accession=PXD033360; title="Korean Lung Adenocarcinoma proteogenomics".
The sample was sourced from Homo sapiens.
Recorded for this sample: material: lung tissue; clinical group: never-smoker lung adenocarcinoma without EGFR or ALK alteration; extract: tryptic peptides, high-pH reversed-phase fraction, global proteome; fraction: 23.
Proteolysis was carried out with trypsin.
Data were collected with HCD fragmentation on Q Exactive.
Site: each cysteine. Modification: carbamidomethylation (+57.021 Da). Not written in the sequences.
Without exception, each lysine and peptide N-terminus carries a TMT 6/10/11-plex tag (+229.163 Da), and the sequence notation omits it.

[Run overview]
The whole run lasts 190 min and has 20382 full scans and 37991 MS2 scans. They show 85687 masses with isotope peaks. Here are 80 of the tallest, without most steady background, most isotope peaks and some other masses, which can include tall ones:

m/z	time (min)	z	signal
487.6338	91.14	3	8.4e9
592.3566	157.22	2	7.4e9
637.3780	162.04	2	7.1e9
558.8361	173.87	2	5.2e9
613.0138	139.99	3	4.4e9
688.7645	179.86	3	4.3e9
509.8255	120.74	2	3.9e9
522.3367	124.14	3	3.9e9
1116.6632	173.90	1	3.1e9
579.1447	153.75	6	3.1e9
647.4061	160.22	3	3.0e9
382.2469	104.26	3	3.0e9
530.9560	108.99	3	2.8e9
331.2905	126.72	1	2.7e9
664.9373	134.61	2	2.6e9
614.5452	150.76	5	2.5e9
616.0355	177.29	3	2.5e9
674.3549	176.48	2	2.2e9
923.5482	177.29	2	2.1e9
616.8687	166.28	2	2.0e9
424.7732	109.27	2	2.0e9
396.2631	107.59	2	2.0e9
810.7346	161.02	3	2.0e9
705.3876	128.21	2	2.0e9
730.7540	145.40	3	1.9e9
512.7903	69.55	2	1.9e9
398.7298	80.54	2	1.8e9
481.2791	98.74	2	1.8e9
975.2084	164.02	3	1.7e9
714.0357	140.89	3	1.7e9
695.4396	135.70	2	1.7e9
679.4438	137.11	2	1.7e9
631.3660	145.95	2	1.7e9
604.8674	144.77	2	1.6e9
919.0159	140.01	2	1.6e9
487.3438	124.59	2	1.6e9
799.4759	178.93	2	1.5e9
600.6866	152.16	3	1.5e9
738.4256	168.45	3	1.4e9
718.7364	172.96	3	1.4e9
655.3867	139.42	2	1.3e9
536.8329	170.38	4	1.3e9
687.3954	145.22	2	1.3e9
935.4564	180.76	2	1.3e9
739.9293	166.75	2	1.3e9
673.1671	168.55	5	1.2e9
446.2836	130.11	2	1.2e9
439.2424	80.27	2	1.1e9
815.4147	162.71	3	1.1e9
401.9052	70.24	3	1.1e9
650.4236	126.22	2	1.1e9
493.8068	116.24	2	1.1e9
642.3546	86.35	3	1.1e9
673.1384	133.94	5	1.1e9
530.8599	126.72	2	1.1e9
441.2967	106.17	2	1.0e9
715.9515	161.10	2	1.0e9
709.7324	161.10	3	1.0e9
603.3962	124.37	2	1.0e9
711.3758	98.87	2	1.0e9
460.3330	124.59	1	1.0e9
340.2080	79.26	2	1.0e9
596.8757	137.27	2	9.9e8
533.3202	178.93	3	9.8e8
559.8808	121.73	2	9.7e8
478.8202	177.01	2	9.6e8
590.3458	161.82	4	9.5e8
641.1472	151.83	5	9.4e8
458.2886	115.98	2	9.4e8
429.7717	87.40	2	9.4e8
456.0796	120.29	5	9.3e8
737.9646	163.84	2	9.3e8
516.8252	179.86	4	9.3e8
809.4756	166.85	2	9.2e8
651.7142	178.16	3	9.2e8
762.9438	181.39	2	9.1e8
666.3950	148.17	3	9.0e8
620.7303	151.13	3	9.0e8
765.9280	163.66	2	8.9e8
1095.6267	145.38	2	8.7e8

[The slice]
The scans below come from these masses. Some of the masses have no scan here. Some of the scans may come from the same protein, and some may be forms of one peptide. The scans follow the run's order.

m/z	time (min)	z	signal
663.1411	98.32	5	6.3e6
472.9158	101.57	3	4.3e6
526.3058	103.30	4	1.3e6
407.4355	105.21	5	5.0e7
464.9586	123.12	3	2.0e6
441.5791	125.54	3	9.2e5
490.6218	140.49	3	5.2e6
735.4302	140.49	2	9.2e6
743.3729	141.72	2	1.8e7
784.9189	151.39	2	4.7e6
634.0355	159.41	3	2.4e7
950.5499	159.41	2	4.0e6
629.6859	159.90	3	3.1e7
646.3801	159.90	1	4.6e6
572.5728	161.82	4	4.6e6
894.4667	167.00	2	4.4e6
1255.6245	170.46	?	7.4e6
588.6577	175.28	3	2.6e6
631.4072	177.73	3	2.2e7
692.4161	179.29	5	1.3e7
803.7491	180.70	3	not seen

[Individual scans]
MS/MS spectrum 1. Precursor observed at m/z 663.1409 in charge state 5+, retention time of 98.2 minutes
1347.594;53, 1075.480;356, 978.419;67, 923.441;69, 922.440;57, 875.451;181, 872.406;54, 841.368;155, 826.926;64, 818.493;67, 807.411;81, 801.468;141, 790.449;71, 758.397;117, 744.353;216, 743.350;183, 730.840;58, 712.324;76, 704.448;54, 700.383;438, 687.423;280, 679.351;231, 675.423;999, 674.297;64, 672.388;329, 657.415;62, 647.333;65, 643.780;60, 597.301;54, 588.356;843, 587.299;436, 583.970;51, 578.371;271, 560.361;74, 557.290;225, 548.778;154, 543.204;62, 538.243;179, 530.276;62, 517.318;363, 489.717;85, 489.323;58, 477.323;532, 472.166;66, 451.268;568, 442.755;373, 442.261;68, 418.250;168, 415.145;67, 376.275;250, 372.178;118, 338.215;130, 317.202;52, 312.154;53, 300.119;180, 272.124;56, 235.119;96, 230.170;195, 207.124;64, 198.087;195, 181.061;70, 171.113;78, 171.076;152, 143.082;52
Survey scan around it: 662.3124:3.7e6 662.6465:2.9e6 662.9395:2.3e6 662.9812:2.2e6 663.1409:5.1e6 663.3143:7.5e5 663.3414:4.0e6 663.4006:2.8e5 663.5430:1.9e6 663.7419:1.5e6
Best match: STVAVNM(ox)NDLGSQPHEDREPVDPTTK 90%
Interpreted peaks: 376.28 = y(1) | 477.32 = y(2) | 578.37 = y(3) | 675.42 = y(4) | 338.22 = y(4)^2+ | 790.45 = y(5) | 758.40 = y(11)^2+ | 826.93 = y(12)^2+ | 875.45 = y(13)^2+ | 583.97 = y(13)^3+ | 317.20 = b(1) | 418.25 = b(2) | 517.32 = b(3) | 588.36 = b(4) | 687.42 = b(5) | 801.47 = b(6) | 560.36 = y(3)-18 | 657.42 = y(4)-18 | 489.32 = a(3) | 171.11 = int VA | 207.12 = int PH-28 | 235.12 = int PH | 312.15 = int PVD | 230.17 = intact tag

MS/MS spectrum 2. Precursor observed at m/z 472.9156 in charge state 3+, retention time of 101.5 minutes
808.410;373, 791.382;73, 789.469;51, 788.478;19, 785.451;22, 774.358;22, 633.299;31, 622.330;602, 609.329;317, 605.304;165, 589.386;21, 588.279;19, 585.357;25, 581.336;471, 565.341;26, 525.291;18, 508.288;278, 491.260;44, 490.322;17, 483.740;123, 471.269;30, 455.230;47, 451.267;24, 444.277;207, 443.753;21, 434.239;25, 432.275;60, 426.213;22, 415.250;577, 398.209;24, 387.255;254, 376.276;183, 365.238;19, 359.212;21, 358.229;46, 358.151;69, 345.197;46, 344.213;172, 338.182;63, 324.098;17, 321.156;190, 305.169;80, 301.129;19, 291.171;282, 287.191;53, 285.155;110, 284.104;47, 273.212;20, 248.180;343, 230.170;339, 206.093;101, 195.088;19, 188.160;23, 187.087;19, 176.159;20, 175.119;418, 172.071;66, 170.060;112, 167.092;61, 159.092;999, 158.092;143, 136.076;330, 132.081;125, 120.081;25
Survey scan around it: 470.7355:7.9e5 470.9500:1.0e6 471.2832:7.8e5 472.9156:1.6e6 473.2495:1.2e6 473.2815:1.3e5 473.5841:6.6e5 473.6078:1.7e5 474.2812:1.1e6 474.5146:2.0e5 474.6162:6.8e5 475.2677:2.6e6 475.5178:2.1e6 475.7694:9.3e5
Best match: GGAGHWNGLYR 99%
Interpreted peaks: 175.12 = y(1) | 338.18 = y(2) | 451.27 = y(3) | 508.29 = y(4) | 622.33 = y(5) | 808.41 = y(6) | 287.19 = b(1) | 344.21 = b(2) | 415.25 = b(3) | 609.33 = b(5) | 305.17 = b(5)^2+ | 398.21 = b(6)^2+ | 455.23 = b(7)^2+ | 483.74 = b(8)^2+ | 158.09 = y(1)-17 | 321.16 = y(2)-17 | 434.24 = y(3)-17 | 491.26 = y(4)-17 | 605.30 = y(5)-17 | 791.38 = y(6)-17 | 387.26 = a(3) | 581.34 = a(5) | 167.09 = int GH-28 | 172.07 = int NG | 195.09 = int GH | 285.16 = int NGL | 301.13 = int WN | 358.15 = int WNG | 136.08 = Imm-Y | 159.09 = Imm-W | 230.17 = intact tag

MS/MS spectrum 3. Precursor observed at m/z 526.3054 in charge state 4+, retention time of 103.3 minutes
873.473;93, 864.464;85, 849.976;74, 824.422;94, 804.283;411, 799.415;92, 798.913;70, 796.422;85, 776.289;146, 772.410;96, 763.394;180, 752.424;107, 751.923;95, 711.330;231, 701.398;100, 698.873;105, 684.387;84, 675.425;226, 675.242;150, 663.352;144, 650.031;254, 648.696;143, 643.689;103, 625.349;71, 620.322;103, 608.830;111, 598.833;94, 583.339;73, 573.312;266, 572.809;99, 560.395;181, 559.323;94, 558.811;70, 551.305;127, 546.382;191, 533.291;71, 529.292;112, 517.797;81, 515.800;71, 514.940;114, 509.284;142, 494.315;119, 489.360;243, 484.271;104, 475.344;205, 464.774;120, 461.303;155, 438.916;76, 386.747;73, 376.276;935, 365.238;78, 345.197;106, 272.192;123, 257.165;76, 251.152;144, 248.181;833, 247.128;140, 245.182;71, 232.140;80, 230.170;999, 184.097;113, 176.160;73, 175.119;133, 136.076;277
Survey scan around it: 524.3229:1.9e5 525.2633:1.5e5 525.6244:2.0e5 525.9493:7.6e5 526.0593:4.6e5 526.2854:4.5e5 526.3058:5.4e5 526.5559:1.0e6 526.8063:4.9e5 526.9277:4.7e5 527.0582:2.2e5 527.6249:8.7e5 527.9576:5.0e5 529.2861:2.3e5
Best match: DRVTVQEREAEALK 99%
Interpreted peaks: 376.28 = y(1) | 489.36 = y(2) | 245.18 = y(2)^2+ | 560.40 = y(3) | 701.40 = y(10)^2+ | 751.92 = y(11)^2+ | 345.20 = b(1) | 251.15 = b(2)^2+ | 464.77 = b(6)^2+ | 529.29 = b(7)^2+ | 514.94 = b(11)^3+ | 272.19 = y(3)-17^2+ | 484.27 = b(2)-17 | 583.34 = b(3)-17 | 684.39 = b(4)-17 | 598.83 = b(8)-17^2+ | 663.35 = b(9)-17^2+ | 698.87 = b(10)-17^2+ | 763.39 = b(11)-17^2+ | 798.91 = b(12)-17^2+ | 230.17 = intact tag | 752.42 = y(11)^2+ M+1 | 799.42 = b(12)-17^2+ M+1

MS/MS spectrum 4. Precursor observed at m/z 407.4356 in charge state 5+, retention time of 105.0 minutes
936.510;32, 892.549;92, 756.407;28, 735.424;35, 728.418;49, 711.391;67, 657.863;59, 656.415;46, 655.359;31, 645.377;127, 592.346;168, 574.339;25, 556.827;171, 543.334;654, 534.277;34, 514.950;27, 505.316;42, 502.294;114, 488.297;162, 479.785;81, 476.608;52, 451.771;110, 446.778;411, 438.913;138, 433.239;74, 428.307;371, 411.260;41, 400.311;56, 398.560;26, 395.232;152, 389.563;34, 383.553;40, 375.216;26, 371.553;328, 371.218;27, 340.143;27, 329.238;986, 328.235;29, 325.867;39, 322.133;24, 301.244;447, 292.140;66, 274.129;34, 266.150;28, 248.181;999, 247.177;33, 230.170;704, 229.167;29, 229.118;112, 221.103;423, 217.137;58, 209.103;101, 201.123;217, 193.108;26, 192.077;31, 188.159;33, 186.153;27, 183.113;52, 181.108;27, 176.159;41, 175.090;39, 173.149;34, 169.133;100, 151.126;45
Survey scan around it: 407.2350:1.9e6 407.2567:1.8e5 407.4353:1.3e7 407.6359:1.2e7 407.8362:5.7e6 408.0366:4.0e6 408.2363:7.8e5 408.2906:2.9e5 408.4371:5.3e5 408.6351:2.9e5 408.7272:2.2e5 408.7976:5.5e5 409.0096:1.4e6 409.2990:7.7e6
Best match: none found

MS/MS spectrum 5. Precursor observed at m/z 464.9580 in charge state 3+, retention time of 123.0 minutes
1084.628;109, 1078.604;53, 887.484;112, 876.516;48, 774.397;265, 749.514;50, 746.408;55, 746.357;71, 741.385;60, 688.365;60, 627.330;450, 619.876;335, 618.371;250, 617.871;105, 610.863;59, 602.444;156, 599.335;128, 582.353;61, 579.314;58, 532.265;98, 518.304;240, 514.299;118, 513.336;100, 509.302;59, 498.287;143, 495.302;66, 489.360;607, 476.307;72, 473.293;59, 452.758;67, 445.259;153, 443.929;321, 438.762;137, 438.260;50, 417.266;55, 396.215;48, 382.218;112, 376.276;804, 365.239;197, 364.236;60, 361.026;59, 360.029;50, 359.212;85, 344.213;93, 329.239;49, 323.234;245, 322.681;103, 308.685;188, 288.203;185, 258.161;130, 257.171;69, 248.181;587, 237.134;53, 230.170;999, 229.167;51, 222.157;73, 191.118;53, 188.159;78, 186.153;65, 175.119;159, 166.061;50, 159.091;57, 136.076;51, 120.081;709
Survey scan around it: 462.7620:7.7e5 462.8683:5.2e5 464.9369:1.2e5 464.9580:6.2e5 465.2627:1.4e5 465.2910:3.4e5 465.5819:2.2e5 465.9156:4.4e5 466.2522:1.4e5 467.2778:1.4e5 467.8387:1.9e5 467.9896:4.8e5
Best match: EREFLLK 80% / EREFLIK 15%
Mass alone cannot separate the I and L versions.
Interpreted peaks for the leading candidate: 376.28 = y(1) | 489.36 = y(2) | 602.44 = y(3) | 749.51 = y(4) | 359.21 = b(1) | 258.16 = b(2)^2+ | 322.68 = b(3)^2+ | 396.22 = b(4)^2+ | 452.76 = b(5)^2+ | 509.30 = b(6)^2+ | 498.29 = b(2)-17 | 627.33 = b(3)-17 | 774.40 = b(4)-17 | 887.48 = b(5)-17 | 120.08 = Imm-F | 230.17 = intact tag

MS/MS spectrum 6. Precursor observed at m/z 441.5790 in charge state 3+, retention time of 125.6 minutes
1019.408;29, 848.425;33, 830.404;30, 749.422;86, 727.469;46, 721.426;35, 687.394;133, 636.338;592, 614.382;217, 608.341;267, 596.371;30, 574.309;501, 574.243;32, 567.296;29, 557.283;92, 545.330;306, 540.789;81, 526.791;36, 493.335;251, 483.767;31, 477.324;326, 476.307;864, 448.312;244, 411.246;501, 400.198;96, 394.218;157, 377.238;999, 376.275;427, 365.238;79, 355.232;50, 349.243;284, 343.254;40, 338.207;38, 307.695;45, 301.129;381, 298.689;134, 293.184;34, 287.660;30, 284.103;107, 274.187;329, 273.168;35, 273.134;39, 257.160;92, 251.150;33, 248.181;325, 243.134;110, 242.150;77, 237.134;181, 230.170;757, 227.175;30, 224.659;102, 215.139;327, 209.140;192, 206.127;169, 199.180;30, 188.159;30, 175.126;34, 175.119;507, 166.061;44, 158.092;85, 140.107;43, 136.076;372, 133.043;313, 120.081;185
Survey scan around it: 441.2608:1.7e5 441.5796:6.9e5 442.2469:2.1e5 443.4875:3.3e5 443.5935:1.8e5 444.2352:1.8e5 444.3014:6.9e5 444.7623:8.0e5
Best match: FVCIYHVR 99%
Interpreted peaks: 175.12 = y(1) | 274.19 = y(2) | 411.25 = y(3) | 206.13 = y(3)^2+ | 574.31 = y(4) | 287.66 = y(4)^2+ | 687.39 = y(5) | 377.24 = b(1) | 476.31 = b(2) | 636.34 = b(3) | 749.42 = b(4) | 158.09 = y(1)-17 | 257.16 = y(2)-17 | 394.22 = y(3)-17 | 557.28 = y(4)-17 | 830.40 = y(6)-17 | 349.24 = a(1) | 448.31 = a(2) | 608.34 = a(3) | 721.43 = a(4) | 209.14 = int HV-28 | 237.13 = int HV | 273.13 = int YH-28 | 301.13 = int YH | 400.20 = int YHV | 574.24 = int CIYH | 120.08 = Imm-F | 133.04 = Imm-C(cam) | 136.08 = Imm-Y | 230.17 = intact tag

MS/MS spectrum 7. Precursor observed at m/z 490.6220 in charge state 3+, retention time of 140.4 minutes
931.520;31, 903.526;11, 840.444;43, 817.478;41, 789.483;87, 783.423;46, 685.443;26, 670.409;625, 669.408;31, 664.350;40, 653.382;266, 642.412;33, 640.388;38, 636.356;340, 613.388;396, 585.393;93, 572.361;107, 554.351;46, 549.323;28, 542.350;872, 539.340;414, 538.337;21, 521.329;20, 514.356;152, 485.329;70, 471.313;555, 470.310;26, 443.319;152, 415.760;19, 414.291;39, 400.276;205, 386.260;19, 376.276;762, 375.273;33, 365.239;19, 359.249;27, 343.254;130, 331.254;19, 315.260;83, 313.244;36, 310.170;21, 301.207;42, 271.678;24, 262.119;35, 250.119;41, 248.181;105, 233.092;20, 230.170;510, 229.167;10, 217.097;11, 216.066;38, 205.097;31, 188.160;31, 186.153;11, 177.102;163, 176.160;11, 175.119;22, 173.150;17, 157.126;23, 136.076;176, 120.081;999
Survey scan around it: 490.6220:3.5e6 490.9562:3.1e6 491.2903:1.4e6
Best match: LGAAAGFNYK 99%
Interpreted peaks: 376.28 = y(1) | 539.34 = y(2) | 653.38 = y(3) | 343.25 = b(1) | 400.28 = b(2) | 471.31 = b(3) | 542.35 = b(4) | 613.39 = b(5) | 670.41 = b(6) | 817.48 = b(7) | 931.52 = b(8) | 359.25 = y(1)-17 | 521.33 = y(2)-18 | 636.36 = y(3)-17 | 783.42 = y(4)-17 | 840.44 = y(5)-17 | 315.26 = a(1) | 443.32 = a(3) | 514.36 = a(4) | 585.39 = a(5) | 642.41 = a(6) | 789.48 = a(7) | 903.53 = a(8) | 177.10 = int GF-28 | 205.10 = int GF | 262.12 = int FN | 120.08 = Imm-F | 136.08 = Imm-Y | 230.17 = intact tag

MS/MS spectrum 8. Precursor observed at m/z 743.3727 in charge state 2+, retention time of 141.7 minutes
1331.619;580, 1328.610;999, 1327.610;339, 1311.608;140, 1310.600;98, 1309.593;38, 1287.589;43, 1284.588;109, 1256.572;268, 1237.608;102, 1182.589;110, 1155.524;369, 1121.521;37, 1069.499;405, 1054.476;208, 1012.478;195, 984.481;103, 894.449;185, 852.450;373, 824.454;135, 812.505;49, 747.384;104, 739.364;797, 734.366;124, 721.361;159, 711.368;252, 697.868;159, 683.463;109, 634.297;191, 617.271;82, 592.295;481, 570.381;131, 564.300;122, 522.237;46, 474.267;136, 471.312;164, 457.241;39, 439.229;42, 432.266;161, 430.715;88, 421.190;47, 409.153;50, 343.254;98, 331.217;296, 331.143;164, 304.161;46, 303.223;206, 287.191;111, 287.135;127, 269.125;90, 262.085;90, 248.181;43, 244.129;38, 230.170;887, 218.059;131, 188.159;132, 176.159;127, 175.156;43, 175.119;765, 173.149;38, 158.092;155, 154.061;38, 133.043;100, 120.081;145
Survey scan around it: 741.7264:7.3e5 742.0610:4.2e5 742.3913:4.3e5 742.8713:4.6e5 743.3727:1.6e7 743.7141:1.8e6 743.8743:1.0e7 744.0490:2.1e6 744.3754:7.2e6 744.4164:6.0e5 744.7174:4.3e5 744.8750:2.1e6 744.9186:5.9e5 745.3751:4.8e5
Best match: TTCFICGLER 99%
Interpreted peaks: 175.12 = y(1) | 304.16 = y(2) | 474.27 = y(4) | 634.30 = y(5) | 747.38 = y(6) | 894.45 = y(7) | 1054.48 = y(8) | 1155.52 = y(9) | 331.22 = b(1) | 432.27 = b(2) | 592.30 = b(3) | 739.36 = b(4) | 852.45 = b(5) | 1012.48 = b(6) | 1069.50 = b(7) | 1182.59 = b(8) | 158.09 = y(1)-17 | 287.14 = y(2)-17 | 457.24 = y(4)-17 | 617.27 = y(5)-17 | 303.22 = a(1) | 564.30 = a(3) | 711.37 = a(4) | 824.45 = a(5) | 984.48 = a(6) | 734.37 = p-18^2+ | 218.06 = int CG | 262.09 = int TC | 331.14 = int ICG | 409.15 = int TCF | 421.19 = int CFI | 522.24 = int TCFI | 120.08 = Imm-F | 133.04 = Imm-C(cam) | 230.17 = intact tag

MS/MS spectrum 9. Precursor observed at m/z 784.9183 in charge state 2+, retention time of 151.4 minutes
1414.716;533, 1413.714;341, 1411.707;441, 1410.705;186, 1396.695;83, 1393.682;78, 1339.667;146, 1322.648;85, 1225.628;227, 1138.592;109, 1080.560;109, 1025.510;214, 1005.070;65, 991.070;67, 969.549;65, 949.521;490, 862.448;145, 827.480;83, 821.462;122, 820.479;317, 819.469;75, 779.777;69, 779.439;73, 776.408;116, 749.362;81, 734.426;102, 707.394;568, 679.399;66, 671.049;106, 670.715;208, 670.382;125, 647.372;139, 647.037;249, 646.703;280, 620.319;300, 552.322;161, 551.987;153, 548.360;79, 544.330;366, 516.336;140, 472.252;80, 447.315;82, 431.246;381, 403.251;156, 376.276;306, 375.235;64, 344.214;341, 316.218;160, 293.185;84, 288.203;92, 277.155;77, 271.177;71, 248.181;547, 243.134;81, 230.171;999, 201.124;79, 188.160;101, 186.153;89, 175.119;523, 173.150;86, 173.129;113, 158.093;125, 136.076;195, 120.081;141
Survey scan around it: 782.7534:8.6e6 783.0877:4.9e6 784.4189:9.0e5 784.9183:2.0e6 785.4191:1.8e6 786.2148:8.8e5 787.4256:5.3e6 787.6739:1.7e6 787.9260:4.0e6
Best match: NSLYLQ(deam)MNSLR 99%
Interpreted peaks: 175.12 = y(1) | 288.20 = y(2) | 375.24 = y(3) | 620.32 = y(5) | 749.36 = y(6) | 862.45 = y(7) | 1025.51 = y(8) | 1138.59 = y(9) | 1225.63 = y(10) | 344.21 = b(1) | 431.25 = b(2) | 544.33 = b(3) | 707.39 = b(4) | 820.48 = b(5) | 949.52 = b(6) | 1080.56 = b(7) | 158.09 = y(1)-17 | 271.18 = y(2)-17 | 472.25 = y(4)-17 | 316.22 = a(1) | 403.25 = a(2) | 516.34 = a(3) | 679.40 = a(4) | 776.41 = p-17^2+ | 173.13 = int SL-28 | 201.12 = int SL | 243.13 = int LQ(deam) | 277.16 = int LY | 136.08 = Imm-Y | 230.17 = intact tag

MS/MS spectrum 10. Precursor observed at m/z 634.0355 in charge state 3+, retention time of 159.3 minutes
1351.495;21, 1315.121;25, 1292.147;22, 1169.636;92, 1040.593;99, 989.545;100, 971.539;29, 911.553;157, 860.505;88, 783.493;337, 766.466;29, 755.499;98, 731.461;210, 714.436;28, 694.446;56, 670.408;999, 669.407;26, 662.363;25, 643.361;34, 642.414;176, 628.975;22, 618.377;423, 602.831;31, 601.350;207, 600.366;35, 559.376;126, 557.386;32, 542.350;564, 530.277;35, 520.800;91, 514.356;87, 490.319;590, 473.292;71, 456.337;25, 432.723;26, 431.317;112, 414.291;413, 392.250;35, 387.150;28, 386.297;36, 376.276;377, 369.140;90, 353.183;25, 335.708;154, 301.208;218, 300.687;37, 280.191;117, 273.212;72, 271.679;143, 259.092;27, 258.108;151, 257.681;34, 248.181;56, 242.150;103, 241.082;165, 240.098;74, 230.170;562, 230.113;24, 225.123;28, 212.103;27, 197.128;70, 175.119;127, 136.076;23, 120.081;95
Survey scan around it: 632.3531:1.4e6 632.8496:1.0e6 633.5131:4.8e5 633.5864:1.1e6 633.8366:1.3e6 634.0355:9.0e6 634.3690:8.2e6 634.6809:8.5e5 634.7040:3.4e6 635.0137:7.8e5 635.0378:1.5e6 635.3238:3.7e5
Best match: ALQQLQEELQNK 99%
Interpreted peaks: 376.28 = y(1) | 490.32 = y(2) | 618.38 = y(3) | 731.46 = y(4) | 860.51 = y(5) | 989.55 = y(6) | 301.21 = b(1) | 414.29 = b(2) | 542.35 = b(3) | 670.41 = b(4) | 783.49 = b(5) | 911.55 = b(6) | 1040.59 = b(7) | 1169.64 = b(8) | 473.29 = y(2)-17 | 600.37 = y(3)-18 | 601.35 = y(3)-17 | 714.44 = y(4)-17 | 971.54 = y(6)-18 | 766.47 = b(5)-17 | 273.21 = a(1) | 386.30 = a(2) | 514.36 = a(3) | 642.41 = a(4) | 755.50 = a(5) | 230.11 = int QE-28 | 240.10 = int QE-18 | 241.08 = int EE-18 | 242.15 = int LQ | 258.11 = int QE | 259.09 = int EE | 369.14 = int QEE-18 | 387.15 = int QEE | 230.17 = intact tag

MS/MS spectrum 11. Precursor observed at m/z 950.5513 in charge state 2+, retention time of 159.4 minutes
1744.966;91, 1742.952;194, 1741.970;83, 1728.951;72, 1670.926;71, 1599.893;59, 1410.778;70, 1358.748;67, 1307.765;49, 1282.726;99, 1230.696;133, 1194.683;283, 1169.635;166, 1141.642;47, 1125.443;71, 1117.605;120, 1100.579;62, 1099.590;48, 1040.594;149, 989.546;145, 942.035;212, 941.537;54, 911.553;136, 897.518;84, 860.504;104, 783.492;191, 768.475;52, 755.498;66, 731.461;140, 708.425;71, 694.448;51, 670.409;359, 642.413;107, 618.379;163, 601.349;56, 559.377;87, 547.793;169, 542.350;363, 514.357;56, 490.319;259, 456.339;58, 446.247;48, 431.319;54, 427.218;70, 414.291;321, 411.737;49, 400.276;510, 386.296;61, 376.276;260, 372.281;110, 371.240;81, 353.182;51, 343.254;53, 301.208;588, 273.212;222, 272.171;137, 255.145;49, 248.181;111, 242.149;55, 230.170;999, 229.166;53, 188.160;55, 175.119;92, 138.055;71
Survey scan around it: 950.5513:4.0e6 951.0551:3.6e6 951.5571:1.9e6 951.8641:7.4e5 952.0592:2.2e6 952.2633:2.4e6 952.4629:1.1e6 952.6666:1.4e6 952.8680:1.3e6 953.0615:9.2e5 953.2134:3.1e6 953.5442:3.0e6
The same neutral mass as scan 10, at another charge and at about the same time. The peaks in common include that scan's b(7), b(8), y(1), y(2), y(3), y(4), y(5) and y(6).
Best match: ALQQLQEELQNK 99%
Interpreted peaks: 376.28 = y(1) | 490.32 = y(2) | 618.38 = y(3) | 731.46 = y(4) | 860.50 = y(5) | 989.55 = y(6) | 1117.61 = y(7) | 1230.70 = y(8) | 1358.75 = y(9) | 1599.89 = y(11) | 301.21 = b(1) | 414.29 = b(2) | 542.35 = b(3) | 670.41 = b(4) | 783.49 = b(5) | 911.55 = b(6) | 1040.59 = b(7) | 1169.64 = b(8) | 1282.73 = b(9) | 1410.78 = b(10) | 601.35 = y(3)-17 | 1099.59 = y(7)-18 | 1100.58 = y(7)-17 | 273.21 = a(1) | 386.30 = a(2) | 514.36 = a(3) | 642.41 = a(4) | 755.50 = a(5) | 1141.64 = a(8) | 941.54 = p-18^2+ | 942.04 = p-17^2+ | 242.15 = int LQ | 230.17 = intact tag

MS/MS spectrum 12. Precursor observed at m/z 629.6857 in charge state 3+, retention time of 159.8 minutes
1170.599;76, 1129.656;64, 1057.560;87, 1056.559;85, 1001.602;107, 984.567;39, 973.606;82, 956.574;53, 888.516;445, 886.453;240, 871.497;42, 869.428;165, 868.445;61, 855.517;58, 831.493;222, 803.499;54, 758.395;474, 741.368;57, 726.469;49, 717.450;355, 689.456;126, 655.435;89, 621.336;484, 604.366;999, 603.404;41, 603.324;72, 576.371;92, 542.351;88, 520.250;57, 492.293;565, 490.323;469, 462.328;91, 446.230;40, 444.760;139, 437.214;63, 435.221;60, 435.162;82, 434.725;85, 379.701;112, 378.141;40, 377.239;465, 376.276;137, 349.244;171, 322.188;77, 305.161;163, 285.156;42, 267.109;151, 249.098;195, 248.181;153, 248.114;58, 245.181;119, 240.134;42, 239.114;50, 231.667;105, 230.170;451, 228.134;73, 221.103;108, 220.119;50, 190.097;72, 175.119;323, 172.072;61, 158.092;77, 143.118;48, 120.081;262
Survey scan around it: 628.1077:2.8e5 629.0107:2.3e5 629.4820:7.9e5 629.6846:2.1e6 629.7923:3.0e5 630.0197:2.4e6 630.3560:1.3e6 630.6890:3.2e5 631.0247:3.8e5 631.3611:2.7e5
Best match: FINLNGLQHEGIFR 99%
Interpreted peaks: 175.12 = y(1) | 322.19 = y(2) | 492.29 = y(4) | 621.34 = y(5) | 758.40 = y(6) | 379.70 = y(6)^2+ | 886.45 = y(7) | 1056.56 = y(9) | 1170.60 = y(10) | 377.24 = b(1) | 490.32 = b(2) | 604.37 = b(3) | 717.45 = b(4) | 831.49 = b(5) | 888.52 = b(6) | 1001.60 = b(7) | 1129.66 = b(8) | 158.09 = y(1)-17 | 305.16 = y(2)-17 | 603.32 = y(5)-18 | 741.37 = y(6)-17 | 868.45 = y(7)-18 | 869.43 = y(7)-17 | 434.73 = y(7)-18^2+ | 435.22 = y(7)-17^2+ | 984.57 = b(7)-17 | 349.24 = a(1) | 462.33 = a(2) | 576.37 = a(3) | 689.46 = a(4) | 803.50 = a(5) | 973.61 = a(7) | 172.07 = int NG | 228.13 = int IN | 239.11 = int HE-28 | 249.10 = int HE-18 | 267.11 = int HE | 285.16 = int LNG | 437.21 = int HEGI | 120.08 = Imm-F | 230.17 = intact tag | 1057.56 = y(9) M+1
Looks chimeric with: IQALAEETAQNLK, charge 3, m/z 629.70; its peaks: 376.28 = y(1) | 542.35 = b(3) | 603.40 = y(3) | 655.44 = b(4) | 726.47 = b(5) | 855.52 = b(6)

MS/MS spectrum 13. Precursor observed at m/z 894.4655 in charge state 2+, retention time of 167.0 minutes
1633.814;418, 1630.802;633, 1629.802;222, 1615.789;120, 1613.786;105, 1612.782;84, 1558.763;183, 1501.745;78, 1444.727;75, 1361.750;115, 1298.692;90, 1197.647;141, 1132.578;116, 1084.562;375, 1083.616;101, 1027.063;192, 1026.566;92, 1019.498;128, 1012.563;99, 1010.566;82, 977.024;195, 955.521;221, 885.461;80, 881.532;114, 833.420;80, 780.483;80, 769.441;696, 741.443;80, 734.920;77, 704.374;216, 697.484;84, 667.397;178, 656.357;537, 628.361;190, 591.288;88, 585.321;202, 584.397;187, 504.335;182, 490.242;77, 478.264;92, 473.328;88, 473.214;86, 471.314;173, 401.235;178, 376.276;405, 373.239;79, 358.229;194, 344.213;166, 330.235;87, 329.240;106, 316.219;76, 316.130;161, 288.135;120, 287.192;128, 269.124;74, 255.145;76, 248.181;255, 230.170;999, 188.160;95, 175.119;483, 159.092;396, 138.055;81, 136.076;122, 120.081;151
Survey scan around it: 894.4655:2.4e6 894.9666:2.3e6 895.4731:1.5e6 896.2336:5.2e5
Best match: GGGPSALWEITWER 99%
Interpreted peaks: 175.12 = y(1) | 490.24 = y(3) | 591.29 = y(4) | 704.37 = y(5) | 833.42 = y(6) | 1019.50 = y(7) | 1132.58 = y(8) | 1444.73 = y(12) | 1501.75 = y(13) | 287.19 = b(1) | 344.21 = b(2) | 401.24 = b(3) | 585.32 = b(5) | 656.36 = b(6) | 769.44 = b(7) | 955.52 = b(8) | 1084.56 = b(9) | 1197.65 = b(10) | 1298.69 = b(11) | 473.21 = y(3)-17 | 316.22 = a(2) | 373.24 = a(3) | 628.36 = a(6) | 741.44 = a(7) | 885.46 = p-18^2+ | 288.14 = int TW | 316.13 = int WE | 159.09 = Imm-W | 230.17 = intact tag

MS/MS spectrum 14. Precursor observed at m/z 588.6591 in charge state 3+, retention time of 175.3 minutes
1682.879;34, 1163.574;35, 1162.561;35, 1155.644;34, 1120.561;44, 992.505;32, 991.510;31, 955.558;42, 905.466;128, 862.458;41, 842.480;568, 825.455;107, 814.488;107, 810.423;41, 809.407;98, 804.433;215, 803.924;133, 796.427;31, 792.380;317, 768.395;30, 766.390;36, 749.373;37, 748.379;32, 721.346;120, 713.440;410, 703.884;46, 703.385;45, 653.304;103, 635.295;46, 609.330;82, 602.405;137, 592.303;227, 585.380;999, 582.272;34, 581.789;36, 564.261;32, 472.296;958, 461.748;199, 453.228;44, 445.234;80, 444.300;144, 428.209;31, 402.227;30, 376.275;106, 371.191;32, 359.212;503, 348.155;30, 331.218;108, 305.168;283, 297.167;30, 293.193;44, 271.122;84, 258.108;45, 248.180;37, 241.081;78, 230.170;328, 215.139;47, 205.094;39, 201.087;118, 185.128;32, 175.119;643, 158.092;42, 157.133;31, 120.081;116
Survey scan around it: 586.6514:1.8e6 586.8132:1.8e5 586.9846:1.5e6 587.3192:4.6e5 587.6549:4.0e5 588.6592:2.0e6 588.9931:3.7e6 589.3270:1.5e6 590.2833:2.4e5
Best match: ELLQELAEFMRR 99%
Interpreted peaks: 175.12 = y(1) | 331.22 = y(2) | 609.33 = y(4) | 305.17 = y(4)^2+ | 809.41 = y(6) | 461.75 = y(7)^2+ | 703.39 = y(11)^2+ | 359.21 = b(1) | 472.30 = b(2) | 585.38 = b(3) | 713.44 = b(4) | 842.48 = b(5) | 955.56 = b(6) | 1155.64 = b(8) | 158.09 = y(1)-17 | 445.23 = y(3)-17 | 592.30 = y(4)-17 | 721.35 = y(5)-17 | 792.38 = y(6)-17 | 905.47 = y(7)-17 | 1162.56 = y(9)-17 | 581.79 = y(9)-17^2+ | 825.46 = b(5)-17 | 444.30 = a(2) | 814.49 = a(5) | 157.13 = int LA-28 | 185.13 = int LA | 201.09 = int AE | 258.11 = int QE | 348.16 = int AEF | 371.19 = int LQE | 564.26 = int EFMR | 120.08 = Imm-F | 230.17 = intact tag | 703.88 = y(11)^2+ M+1 | 1163.57 = y(9)-17 M+1

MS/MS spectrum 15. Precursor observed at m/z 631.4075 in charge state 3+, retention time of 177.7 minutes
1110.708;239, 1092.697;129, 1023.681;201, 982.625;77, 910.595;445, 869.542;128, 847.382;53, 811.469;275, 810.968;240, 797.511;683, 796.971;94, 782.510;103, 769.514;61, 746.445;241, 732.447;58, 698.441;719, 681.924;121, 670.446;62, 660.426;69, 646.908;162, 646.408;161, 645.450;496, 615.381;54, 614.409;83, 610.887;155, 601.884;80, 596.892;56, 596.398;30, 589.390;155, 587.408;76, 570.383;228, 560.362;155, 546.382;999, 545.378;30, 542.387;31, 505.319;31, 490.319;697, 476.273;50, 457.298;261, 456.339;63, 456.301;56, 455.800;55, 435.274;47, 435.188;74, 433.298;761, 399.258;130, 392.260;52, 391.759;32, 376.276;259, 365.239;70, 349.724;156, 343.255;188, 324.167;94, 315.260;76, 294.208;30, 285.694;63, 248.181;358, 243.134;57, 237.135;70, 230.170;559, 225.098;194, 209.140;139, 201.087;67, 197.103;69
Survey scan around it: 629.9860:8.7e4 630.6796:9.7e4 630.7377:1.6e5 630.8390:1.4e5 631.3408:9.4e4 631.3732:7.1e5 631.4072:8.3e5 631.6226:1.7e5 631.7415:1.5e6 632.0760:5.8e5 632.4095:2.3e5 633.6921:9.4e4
Best match: LNLQVLLSHVLGK 99%
Interpreted peaks: 376.28 = y(1) | 433.30 = y(2) | 546.38 = y(3) | 645.45 = y(4) | 782.51 = y(5) | 391.76 = y(5)^2+ | 869.54 = y(6) | 435.27 = y(6)^2+ | 982.63 = y(7) | 343.26 = b(1) | 457.30 = b(2) | 570.38 = b(3) | 698.44 = b(4) | 797.51 = b(5) | 910.60 = b(6) | 1023.68 = b(7) | 1110.71 = b(8) | 1092.70 = b(8)-18 | 615.38 = b(9)-18^2+ | 315.26 = a(1) | 542.39 = a(3) | 670.45 = a(4) | 769.51 = a(5) | 197.10 = int SH-28 | 209.14 = int HV-28 | 225.10 = int SH | 237.14 = int HV | 324.17 = int SHV | 230.17 = intact tag

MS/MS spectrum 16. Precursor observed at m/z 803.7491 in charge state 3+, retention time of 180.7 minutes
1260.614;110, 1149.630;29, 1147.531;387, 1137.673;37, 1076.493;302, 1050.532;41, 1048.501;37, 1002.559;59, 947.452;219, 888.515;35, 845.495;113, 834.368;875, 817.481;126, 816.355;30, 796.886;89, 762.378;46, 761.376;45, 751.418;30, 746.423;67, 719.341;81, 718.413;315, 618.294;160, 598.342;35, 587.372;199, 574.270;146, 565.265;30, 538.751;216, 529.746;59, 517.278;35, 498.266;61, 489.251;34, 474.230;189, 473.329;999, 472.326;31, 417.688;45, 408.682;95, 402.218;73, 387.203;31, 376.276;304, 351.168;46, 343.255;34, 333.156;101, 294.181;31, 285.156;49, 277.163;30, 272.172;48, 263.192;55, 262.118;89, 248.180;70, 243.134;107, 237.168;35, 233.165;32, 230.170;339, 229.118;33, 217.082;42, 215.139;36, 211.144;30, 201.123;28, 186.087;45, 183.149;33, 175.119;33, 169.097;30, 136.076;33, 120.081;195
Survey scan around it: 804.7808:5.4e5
Best match: GDSETDLEALFNAVMNPK 99%
Interpreted peaks: 376.28 = y(1) | 473.33 = y(2) | 237.17 = y(2)^2+ | 587.37 = y(3) | 718.41 = y(4) | 817.48 = y(5) | 888.52 = y(6) | 1002.56 = y(7) | 1149.63 = y(8) | 402.22 = b(2) | 489.25 = b(3) | 618.29 = b(4) | 719.34 = b(5) | 834.37 = b(6) | 947.45 = b(7) | 1076.49 = b(8) | 1147.53 = b(9) | 1260.61 = b(10) | 816.36 = b(6)-18 | 1048.50 = a(8) | 186.09 = int NA | 201.12 = int DL-28 | 215.14 = int LE-28 | 217.08 = int SE | 229.12 = int DL | 243.13 = int LE | 262.12 = int FN | 285.16 = int NAV | 333.16 = int FNA | 120.08 = Imm-F | 230.17 = intact tag

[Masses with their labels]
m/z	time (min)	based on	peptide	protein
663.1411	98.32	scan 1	STVAVNM(ox)NDLGSQPHEDREPVDPTTK	ITPR3
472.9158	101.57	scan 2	GGAGHWNGLYR	ITPR3
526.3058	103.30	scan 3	DRVTVQEREAEALK	MFAP1
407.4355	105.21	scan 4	unlabelled	-
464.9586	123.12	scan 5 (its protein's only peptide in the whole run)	EREFLLK (I or L uncertain)	TXLNG (or a close relative) (rests on one peptide)
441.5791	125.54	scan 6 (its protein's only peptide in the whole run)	FVCIYHVR	PWP2 (rests on one peptide)
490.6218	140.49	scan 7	LGAAAGFNYK	TP53I3
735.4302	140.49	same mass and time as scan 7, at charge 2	LGAAAGFNYK	TP53I3
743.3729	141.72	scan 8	TTCFICGLER	ITPR3 (or a close relative)
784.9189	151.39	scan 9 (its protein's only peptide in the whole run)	NSLYLQ(deam)MNSLR	IGHV3-43D (or a close relative) (rests on one peptide)
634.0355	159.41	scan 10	ALQQLQEELQNK	PDE4DIP (or a close relative)
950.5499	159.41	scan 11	ALQQLQEELQNK	PDE4DIP (or a close relative)
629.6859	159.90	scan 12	FINLNGLQHEGIFR	ARHGAP4
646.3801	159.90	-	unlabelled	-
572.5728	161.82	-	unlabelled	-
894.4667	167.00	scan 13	GGGPSALWEITWER	GBF1
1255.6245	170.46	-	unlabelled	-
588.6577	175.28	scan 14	ELLQELAEFMRR	ARHGAP4
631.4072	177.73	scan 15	LNLQVLLSHVLGK	PDE4DIP (or a close relative)
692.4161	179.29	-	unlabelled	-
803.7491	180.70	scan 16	GDSETDLEALFNAVMNPK	YAP1

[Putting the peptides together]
- Scans 1, 2 and 8: 3 peptides of Inositol 1,4,5-trisphosphate-gated calcium channel ITPR3 (ITPR3, Q14573). These scans cover residues 295-305, 1802-1827 and 2536-2545 of its 2671 residues. 1 of the peptides could also come from a close relative.
- Scans 10, 11 and 15: 2 peptides of Isoform 2 of Myomegalin (PDE4DIP, Q5VU43-2). These scans cover residues 27-39 and 566-577 of its 1132 residues. Each could also come from a close relative.
- Scans 12 and 14: 2 peptides of Rho GTPase-activating protein 4 (ARHGAP4, P98171). These scans cover residues 44-55 and 530-543 of its 946 residues.